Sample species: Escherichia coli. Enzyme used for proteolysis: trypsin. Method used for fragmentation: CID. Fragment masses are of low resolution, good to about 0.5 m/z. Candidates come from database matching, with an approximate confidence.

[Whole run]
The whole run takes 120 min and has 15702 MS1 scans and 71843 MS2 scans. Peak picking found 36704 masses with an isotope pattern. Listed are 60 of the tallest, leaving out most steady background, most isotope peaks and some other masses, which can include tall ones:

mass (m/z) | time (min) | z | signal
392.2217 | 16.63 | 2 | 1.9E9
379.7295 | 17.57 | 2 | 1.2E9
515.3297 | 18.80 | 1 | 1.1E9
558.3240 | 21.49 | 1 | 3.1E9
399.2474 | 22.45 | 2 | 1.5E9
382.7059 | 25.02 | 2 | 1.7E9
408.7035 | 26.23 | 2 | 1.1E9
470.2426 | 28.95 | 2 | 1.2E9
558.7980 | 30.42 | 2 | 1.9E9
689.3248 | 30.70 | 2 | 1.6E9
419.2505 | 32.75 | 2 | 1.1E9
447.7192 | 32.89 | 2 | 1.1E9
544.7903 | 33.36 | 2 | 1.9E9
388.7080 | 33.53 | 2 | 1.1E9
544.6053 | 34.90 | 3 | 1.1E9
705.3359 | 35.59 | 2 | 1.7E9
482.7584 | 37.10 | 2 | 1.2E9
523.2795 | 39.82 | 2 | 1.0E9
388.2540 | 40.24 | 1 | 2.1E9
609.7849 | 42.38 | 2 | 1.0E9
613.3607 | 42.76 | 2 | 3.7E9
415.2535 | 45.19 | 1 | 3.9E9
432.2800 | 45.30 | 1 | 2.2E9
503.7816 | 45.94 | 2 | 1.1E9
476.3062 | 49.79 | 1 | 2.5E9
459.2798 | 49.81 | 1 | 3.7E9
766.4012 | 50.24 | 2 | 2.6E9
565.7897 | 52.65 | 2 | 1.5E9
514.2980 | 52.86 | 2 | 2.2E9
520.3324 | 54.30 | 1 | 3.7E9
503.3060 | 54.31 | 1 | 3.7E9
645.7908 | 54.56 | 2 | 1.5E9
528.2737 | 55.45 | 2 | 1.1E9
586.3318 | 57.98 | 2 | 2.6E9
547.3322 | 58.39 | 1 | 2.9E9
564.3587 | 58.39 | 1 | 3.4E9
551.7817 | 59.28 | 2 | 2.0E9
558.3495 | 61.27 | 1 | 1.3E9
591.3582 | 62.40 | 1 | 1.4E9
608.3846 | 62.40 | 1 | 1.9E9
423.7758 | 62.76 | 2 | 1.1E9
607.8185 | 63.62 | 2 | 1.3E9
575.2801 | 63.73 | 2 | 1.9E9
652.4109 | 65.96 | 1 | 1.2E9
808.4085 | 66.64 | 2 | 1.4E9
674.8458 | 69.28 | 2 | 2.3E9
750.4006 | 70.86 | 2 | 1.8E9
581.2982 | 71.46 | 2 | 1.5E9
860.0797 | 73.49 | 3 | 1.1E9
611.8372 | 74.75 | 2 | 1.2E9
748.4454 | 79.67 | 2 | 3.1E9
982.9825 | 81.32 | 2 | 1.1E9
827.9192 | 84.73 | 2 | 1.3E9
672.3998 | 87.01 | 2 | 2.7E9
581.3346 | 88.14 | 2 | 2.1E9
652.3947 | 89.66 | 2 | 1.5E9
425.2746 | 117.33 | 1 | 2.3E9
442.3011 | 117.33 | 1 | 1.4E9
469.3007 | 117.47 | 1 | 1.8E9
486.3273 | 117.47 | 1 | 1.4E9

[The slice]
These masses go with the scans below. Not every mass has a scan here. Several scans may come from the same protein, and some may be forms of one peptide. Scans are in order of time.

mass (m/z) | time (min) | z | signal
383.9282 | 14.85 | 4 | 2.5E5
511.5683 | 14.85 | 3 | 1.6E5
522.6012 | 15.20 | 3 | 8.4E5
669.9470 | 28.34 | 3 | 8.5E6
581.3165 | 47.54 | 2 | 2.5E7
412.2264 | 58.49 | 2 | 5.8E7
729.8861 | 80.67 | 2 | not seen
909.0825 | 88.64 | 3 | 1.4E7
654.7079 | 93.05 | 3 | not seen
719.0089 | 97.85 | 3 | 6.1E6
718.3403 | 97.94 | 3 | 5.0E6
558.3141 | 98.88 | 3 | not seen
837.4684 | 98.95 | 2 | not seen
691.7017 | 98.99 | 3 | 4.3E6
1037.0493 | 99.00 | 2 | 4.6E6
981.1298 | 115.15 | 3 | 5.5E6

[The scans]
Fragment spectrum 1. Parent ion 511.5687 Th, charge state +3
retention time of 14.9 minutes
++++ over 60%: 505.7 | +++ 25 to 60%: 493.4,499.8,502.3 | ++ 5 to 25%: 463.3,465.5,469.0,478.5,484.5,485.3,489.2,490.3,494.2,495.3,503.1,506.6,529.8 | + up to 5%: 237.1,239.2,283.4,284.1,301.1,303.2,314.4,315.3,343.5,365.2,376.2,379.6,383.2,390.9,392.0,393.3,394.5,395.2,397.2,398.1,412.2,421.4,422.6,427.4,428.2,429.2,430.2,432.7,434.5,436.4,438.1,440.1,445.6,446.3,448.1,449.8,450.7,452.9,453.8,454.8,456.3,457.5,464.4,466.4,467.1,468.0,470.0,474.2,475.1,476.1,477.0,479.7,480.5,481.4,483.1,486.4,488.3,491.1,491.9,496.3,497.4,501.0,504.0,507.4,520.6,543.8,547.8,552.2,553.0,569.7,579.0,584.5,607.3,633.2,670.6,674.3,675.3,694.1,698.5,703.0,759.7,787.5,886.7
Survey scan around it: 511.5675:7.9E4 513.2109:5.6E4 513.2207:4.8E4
Shortlist:
- HTHHDM(ox)DVDKPGK [95%]
From: Molybdopterin-guanine dinucleotide biosynthesis adapter protein (mobB, P32125)
Peak labels: precursor-H2O+++ 505.7

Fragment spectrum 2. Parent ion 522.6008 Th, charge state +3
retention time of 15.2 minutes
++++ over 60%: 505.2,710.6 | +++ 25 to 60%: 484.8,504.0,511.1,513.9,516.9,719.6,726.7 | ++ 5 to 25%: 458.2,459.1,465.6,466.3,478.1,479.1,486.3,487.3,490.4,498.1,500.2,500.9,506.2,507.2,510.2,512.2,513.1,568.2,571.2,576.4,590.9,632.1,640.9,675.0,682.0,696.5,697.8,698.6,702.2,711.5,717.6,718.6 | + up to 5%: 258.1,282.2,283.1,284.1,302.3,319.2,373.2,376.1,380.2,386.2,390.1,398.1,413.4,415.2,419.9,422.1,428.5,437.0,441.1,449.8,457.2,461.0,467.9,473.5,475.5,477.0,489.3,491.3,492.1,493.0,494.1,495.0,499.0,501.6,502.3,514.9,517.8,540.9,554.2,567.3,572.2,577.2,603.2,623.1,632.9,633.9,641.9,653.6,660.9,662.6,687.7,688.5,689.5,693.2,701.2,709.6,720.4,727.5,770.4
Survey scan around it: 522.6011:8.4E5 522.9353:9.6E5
Shortlist:
- GGGNERPQNNRPAAK [99%]
From: Protein YhgF (yhgF, P46837)
Peak labels: b(14)++ 710.6; y(14)+++ or b(10)-H2O++ 504.0; precursor-H2O+++ 516.9; y(13)+++ 484.8; y(13)++ 726.7; y(10)++ 576.4; y(11)++ 640.9; b(10)++ 513.1; b(11)++ 590.9; b(13)++ 675.0; y(12)++ 697.8; b(6) 571.2; y(7) 770.4; b(5) 415.2

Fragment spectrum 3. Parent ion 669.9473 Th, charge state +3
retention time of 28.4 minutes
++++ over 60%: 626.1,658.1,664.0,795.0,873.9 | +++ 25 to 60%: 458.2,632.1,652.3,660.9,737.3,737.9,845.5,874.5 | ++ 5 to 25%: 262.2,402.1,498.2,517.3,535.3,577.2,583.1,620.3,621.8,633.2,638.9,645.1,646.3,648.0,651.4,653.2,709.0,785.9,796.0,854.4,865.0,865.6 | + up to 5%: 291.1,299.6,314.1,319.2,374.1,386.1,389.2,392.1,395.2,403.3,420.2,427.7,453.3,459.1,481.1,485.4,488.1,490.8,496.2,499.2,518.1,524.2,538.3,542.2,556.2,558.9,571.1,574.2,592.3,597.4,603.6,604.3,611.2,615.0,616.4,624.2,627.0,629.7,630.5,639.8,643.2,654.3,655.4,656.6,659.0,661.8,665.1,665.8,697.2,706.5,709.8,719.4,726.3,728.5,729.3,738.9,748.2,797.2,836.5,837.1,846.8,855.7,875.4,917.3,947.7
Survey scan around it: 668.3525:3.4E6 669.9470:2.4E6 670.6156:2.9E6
Shortlist:
- GGFGTDGSSTGDDQEVGEHR [99%]
From: NAD(P) transhydrogenase subunit beta (pntB, P0AB69)
Peak labels: precursor-H2O+++ 664.0; y(15)++ 795.0; y(17)++ 873.9; y(16)++ 845.5; y(18)+++ 632.1; y(14)++ 737.3; y(17)-H2O++ 865.0; y(13)++ 709.0; b(5)-H2O 402.1; b(6)-H2O 517.3; y(11)++ 621.8; b(6) 535.3; y(4) 498.2; b(3) 262.2; y(7) 854.4; b(4) 319.2; b(5)-H2O 13C 403.3; y(4) 13C 499.2; y(5) 597.4; b(5) 420.2; b(6)-H2O 13C 518.1

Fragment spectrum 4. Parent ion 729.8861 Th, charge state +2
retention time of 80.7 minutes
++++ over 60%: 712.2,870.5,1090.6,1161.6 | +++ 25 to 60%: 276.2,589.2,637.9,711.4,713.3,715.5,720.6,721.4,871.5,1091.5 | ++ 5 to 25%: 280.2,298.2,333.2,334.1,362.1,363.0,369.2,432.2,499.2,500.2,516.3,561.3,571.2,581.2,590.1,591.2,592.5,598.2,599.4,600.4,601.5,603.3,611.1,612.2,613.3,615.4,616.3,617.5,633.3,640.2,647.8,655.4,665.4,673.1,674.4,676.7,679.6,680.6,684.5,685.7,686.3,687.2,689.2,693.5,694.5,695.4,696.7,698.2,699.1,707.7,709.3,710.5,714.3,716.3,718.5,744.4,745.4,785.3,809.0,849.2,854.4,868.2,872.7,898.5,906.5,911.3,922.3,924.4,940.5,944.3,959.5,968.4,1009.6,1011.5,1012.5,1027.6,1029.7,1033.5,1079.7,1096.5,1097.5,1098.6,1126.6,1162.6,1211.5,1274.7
Shortlist:
- SPIAGM(diox)PVLEVWK [90%]
From: NAD(P) transhydrogenase subunit beta (pntB, P0AB69)
Peak labels: y(7) 870.5; y(9) 1090.6; y(10) 1161.6; precursor-H2O++ 720.6; b(6) 589.2; y(7) 13C 871.5; y(9) 13C 1091.5; y(11)++ 637.9; y(8) 1033.5; b(11) 1126.6; y(4) 561.3; b(7) 686.3; b(6)-H2O 571.2; y(10) 13C 1162.6; y(5) 674.4; b(4) 369.2; b(3) 298.2; y(11) 1274.7; b(10) 1027.6; b(9) 898.5; y(3) 432.2; b(6) 13C 590.1; y(2) 333.2; b(3)-H2O 280.2; b(8) 785.3

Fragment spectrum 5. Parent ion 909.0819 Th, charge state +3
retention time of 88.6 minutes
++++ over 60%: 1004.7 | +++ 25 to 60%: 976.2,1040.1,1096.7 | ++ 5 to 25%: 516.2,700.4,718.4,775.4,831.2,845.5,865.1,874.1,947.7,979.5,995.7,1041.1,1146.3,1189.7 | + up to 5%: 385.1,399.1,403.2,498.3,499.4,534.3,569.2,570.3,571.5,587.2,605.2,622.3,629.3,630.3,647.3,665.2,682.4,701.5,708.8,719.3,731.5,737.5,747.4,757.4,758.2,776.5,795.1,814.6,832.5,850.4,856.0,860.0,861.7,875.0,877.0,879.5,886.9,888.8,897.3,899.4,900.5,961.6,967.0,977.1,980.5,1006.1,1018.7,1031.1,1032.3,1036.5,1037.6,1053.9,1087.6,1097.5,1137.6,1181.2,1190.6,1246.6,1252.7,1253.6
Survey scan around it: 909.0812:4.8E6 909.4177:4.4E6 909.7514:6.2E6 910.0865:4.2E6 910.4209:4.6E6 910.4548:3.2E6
Against scan 3, this peptide measures about 717.40 Da heavier. The peaks in common include that scan's y(4), y(14)++, y(16)++ and y(17)++. Shifted by that mass: that scan's b(3) to 979.5 (b(10) here), b(4) to 1036.5 (b(11) here).
Shortlist:
- SFISVIAGGFGTDGSSTGDDQEVGEHR [99%]
From: NAD(P) transhydrogenase subunit beta (pntB, P0AB69)
Peak labels: y(20)++ 1004.7; y(22)++ 1096.7; y(21)++ 1040.1; y(19)++ 976.2; y(17)++ 874.1; y(24)++ 1189.7; y(18)++ 947.7; y(16)++ 845.5; b(7)-H2O 700.4; b(7) 718.4; b(5)-H2O 516.2; b(8) 775.4; b(10) 979.5; y(4) 498.3; y(14)++ 737.5; b(6) 647.3; b(8)-H2O 757.4; y(12)++ 665.2; b(11) 1036.5; b(6)-H2O 629.3; y(19)-H2O++ 967.0; b(7)-H2O 13C 701.5; b(7) 13C 719.3; b(8) 13C 776.5; y(4) 13C 499.4; b(10) 13C 980.5; b(11) 13C 1037.6; b(8)-H2O 13C 758.2

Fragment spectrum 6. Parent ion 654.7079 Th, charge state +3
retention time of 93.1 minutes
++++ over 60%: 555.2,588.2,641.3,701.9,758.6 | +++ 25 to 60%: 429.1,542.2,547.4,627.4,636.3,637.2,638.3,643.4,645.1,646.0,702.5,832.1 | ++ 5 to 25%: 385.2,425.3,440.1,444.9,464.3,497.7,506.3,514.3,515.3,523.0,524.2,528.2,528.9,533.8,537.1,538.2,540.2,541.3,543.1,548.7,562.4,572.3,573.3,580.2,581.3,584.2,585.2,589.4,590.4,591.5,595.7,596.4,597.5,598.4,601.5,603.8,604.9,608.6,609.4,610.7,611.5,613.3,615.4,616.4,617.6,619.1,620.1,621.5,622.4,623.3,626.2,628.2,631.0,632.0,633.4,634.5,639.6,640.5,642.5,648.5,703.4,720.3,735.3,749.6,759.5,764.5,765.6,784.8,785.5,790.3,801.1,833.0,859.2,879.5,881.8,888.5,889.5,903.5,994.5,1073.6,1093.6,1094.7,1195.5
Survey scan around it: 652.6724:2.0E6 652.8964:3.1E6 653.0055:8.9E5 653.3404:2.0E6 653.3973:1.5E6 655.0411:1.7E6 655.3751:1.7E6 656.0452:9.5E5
Shortlist:
- EAVM(ox)IVPIVDDHLILIR [99%]
From: ADP compounds hydrolase NudE (nudE, P45799)
Peak labels: y(15)+++ 588.2; y(13)++ 758.6; y(12)++ 701.9; y(14)+++ 555.2; b(6)-H2O 641.3; y(5) 627.4; y(14)++ 832.1; b(10)++ or b(5)-H2O 542.2; y(9)++ 547.4; b(4)-H2O 429.1; b(6)-H2O 13C 642.5; y(9) 1093.6; y(4) 514.3; y(10)++ 603.8; y(8)++ 497.7; y(8) 994.5; y(7) 879.5; y(6) 764.5; y(15)++ 881.8; y(9) 13C 1094.7

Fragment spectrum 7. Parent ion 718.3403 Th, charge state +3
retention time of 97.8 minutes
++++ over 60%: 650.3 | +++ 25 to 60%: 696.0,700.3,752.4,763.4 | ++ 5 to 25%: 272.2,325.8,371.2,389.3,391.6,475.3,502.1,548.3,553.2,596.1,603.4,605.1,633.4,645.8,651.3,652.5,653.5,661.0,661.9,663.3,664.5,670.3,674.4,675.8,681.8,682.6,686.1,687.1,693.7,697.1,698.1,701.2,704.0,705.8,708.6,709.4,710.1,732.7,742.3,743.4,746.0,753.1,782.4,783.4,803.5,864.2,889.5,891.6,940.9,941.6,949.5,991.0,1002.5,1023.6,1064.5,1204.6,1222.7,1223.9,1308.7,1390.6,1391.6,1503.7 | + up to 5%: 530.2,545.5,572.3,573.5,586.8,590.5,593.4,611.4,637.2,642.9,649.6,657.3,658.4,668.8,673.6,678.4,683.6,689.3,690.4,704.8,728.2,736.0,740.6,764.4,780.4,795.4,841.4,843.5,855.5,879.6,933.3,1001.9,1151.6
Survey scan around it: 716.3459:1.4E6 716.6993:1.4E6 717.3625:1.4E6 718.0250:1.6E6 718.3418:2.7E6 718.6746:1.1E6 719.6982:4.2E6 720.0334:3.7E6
Shortlist:
- ATVFEDPELSDWLPYQDK [99%]
From: Uncharacterized protein YqcA (yqcA, P65368)
Peak labels: y(5) 650.3; b(13)++ 752.4; y(6) 763.4; b(12)++ 696.0; y(5) 13C 651.3; y(15)++ 941.6; b(5) 548.3; b(12) 1390.6; y(4) 553.2; b(13)-H2O++ 743.4; y(5)++ 325.8; y(13)++ 803.5; b(6) 663.3; y(7) 949.5; b(11) 1204.6; b(3) 272.2; b(13) 1503.7; b(9) 1002.5; y(16)++ 991.0; b(12) 13C 1391.6; y(8) 1064.5; b(7)-H2O 742.3; y(12)++ 746.0; b(8) 889.5; y(6) 13C 764.4; y(9) 1151.6

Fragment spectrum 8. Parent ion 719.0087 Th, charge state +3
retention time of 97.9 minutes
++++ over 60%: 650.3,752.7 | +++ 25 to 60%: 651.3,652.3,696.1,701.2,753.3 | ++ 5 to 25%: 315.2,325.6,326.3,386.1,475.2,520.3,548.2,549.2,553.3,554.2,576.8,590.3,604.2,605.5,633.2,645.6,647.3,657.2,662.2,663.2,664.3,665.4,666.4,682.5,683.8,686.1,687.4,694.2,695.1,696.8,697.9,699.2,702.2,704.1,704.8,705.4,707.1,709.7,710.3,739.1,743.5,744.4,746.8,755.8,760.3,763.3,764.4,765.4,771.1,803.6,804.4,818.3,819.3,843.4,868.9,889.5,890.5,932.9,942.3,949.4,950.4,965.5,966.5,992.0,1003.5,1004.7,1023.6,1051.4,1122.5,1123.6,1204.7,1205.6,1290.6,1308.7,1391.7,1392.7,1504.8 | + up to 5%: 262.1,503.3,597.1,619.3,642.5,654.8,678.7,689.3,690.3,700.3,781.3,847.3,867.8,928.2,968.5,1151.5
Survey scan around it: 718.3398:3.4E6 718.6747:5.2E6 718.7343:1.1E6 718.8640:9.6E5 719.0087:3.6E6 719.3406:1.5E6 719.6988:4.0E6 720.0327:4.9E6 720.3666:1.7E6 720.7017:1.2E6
Shortlist:
- ATVFEDPELSDWLPYQDK picked at isotope +2 [99%]
From: Uncharacterized protein YqcA (yqcA, P65368)
Peak labels: y(5) 650.3; b(13)++ 752.7; b(12)++ 696.1; y(6) 763.3; y(5)++ 325.6; b(5) 548.2; b(7) 760.3; b(6) 663.2; y(4) 553.3; b(11) 1204.7; y(13)++ 803.6; b(8) 889.5; y(7) 949.4; y(2) 262.1; y(14)++ 867.8; y(9) 1151.5

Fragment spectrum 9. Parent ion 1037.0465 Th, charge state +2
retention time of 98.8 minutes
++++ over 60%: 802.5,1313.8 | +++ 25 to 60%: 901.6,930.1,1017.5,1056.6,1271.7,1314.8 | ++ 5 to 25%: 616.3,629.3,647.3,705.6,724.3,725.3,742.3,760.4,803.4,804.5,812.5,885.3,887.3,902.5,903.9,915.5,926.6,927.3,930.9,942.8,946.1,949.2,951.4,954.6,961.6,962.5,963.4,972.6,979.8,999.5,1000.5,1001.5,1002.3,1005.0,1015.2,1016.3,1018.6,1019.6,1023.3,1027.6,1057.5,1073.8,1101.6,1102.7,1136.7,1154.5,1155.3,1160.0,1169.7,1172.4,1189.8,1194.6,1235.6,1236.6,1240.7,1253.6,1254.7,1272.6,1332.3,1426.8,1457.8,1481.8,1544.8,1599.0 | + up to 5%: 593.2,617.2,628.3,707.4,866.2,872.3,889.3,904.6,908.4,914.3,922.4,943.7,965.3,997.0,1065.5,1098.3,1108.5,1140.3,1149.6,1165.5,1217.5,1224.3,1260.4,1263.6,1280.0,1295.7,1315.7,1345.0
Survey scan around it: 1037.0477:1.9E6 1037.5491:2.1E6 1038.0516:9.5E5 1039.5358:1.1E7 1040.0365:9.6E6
Shortlist:
- STTGQGDLPDSIVPLFQGIK [90%]
From: Uncharacterized protein YqcA (yqcA, P65368)
Peak labels: y(7) 802.5; y(12) 1313.8; b(13) 1271.7; y(8) 901.6; y(12) 13C 1314.8; y(7) 13C 803.4; y(10) 1101.6; b(13)-H2O 1253.6; b(13) 13C 1272.6; b(8) 760.4; b(8)-H2O 742.3; y(13) 1426.8; y(15) 1599.0; b(15) 1481.8; y(8) 13C 902.5; b(10) 972.6; y(10) 13C 1102.7; b(7)-H2O 629.3; b(12)-H2O 1154.5; b(7) 647.3; y(12)-H2O 1295.7

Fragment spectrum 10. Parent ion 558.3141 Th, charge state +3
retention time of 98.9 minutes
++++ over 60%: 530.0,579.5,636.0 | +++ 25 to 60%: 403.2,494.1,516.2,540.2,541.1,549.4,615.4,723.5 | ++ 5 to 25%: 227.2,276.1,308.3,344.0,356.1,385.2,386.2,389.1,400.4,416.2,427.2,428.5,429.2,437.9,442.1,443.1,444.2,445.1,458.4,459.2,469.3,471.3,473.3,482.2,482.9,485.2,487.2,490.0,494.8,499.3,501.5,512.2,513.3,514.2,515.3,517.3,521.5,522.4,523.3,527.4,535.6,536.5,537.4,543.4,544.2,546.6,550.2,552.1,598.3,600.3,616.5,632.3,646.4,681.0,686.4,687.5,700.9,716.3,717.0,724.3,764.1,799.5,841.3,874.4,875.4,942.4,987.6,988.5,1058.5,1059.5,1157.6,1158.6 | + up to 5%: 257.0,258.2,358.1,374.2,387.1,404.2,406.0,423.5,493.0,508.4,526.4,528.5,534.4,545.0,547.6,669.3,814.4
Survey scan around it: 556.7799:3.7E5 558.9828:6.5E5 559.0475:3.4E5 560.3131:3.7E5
Shortlist:
- AGIAEIM(ox)TALAVLQQK [99%]
From: Peptidase T (pepT, P29745)
Peak labels: b(11)++ 530.0; b(13)++ 636.0; b(12)++ 579.5; y(4) 516.2; y(3) 403.2; y(5) 615.4; b(10)++ 494.1; y(6) 686.4; b(9) 874.4; b(11) 1058.5; y(13)++ 716.3; y(4) 13C 517.3; y(7) 799.5; b(11) 13C 1059.5; y(4)-NH3 499.3; y(3)-NH3 386.2; b(10) 987.6; b(15)++ or y(14)-H2O++ 764.1; y(3)-H2O 385.2; y(7)++ 400.4; y(6)++ 344.0; b(9)++ 437.9; b(12) 1157.6; b(9) 13C 875.4; y(12)++ 681.0; y(5)-NH3 598.3; y(6) 13C 687.5; b(10) 13C 988.5; b(12) 13C 1158.6; y(3) 13C 404.2

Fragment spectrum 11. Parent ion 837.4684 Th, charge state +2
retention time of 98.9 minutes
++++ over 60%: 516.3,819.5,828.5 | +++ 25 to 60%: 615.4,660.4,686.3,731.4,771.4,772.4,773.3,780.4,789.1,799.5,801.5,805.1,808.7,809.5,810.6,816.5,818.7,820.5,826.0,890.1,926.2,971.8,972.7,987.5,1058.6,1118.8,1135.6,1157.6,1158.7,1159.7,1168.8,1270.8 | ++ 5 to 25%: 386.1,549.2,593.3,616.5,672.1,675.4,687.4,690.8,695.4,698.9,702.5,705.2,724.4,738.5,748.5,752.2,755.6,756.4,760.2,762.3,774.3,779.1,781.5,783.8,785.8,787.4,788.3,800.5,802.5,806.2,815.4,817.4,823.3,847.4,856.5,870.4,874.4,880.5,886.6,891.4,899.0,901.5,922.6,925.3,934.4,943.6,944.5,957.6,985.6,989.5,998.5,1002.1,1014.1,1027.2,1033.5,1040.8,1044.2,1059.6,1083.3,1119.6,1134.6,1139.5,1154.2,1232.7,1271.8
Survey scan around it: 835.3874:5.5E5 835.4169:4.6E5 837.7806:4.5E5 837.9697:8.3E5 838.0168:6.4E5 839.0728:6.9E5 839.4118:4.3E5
Shortlist:
- AGIAEIM(ox)TALAVLQQK picked at isotope +1 [99%]
From: Peptidase T (pepT, P29745)
Peak labels: y(4) 516.3; b(12) 1157.6; y(15)++ 801.5; y(5) 615.4; b(12) 13C 1158.7; b(13) 1270.8; y(6) 686.3; y(7) 799.5; b(11) 1058.6; b(10) 987.5; b(13) 13C 1271.8; y(7) 13C 800.5; b(7) 702.5; y(6) 13C 687.4; b(11) 13C 1059.6; b(9) 874.4

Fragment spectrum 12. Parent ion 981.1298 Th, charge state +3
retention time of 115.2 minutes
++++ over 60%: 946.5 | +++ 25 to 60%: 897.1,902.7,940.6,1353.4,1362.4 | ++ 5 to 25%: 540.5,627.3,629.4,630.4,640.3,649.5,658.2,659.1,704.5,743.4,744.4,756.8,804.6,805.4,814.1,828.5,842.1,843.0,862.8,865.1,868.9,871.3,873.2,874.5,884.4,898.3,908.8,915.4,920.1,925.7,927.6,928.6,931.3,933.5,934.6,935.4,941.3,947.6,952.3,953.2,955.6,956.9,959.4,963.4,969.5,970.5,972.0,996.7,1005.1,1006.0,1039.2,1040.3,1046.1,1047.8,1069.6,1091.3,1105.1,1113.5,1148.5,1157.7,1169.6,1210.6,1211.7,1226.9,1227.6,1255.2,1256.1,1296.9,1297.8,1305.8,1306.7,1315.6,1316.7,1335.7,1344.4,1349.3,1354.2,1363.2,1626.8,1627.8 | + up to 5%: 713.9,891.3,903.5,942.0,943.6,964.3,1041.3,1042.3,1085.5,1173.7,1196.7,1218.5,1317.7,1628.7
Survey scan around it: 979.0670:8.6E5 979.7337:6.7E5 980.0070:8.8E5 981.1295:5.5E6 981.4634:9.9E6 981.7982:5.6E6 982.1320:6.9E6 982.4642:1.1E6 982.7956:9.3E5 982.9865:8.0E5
Shortlist:
- LIDASENPEPETESNPWVEQWGTLLS [90%]
From: Uncharacterized protein YqcA (yqcA, P65368)
Peak labels: b(17)-H2O++ 946.5; b(24)-H2O++ 1353.4; b(24)++ 1362.4; b(9) 969.5; y(11) 1315.6; b(18)++ 1005.1; b(7) 743.4; y(11) 13C 1316.7; b(6) 629.4; b(21)++ 1226.9; y(8) 933.5; y(11)-H2O 1297.8; b(23)++ 1305.8; b(15)++ 814.1; b(17)++ 955.6; b(9) 13C 970.5; b(15) 1626.8; b(7) 13C 744.4; b(14)++ 756.8; b(19)++ 1069.6; b(22)++ 1255.2; b(6) 13C 630.4

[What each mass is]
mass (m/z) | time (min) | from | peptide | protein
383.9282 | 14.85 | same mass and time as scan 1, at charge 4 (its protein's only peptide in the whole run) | HTHHDM(ox)DVDKPGK | mobB (rests on one peptide)
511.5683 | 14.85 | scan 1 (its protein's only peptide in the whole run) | HTHHDM(ox)DVDKPGK | mobB (rests on one peptide)
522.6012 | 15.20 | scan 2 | GGGNERPQNNRPAAK | yhgF
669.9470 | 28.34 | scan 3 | GGFGTDGSSTGDDQEVGEHR | pntB
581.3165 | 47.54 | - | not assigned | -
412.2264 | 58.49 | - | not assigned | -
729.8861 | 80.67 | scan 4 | SPIAGM(diox)PVLEVWK | pntB
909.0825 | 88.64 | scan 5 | SFISVIAGGFGTDGSSTGDDQEVGEHR | pntB
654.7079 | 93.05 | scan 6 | EAVM(ox)IVPIVDDHLILIR | nudE
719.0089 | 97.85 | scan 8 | ATVFEDPELSDWLPYQDK picked at isotope +2 | yqcA
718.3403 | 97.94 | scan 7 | ATVFEDPELSDWLPYQDK | yqcA
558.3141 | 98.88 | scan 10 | AGIAEIM(ox)TALAVLQQK | pepT
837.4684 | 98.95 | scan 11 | AGIAEIM(ox)TALAVLQQK picked at isotope +1 | pepT
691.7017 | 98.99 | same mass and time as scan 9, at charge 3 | STTGQGDLPDSIVPLFQGIK | yqcA
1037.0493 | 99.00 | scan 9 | STTGQGDLPDSIVPLFQGIK | yqcA
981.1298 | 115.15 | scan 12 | LIDASENPEPETESNPWVEQWGTLLS | yqcA

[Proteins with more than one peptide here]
- Scans 3, 4 and 5: 3 peptides of NAD(P) transhydrogenase subunit beta (pntB, P0AB69). These scans cover residues 266-292 and 404-416 of its 462 residues.
- Scans 7, 8, 9 and 12: 3 peptides of Uncharacterized protein YqcA (yqcA, P65368). These scans cover residues 33-50, 57-76 and 124-149 of its 149 residues.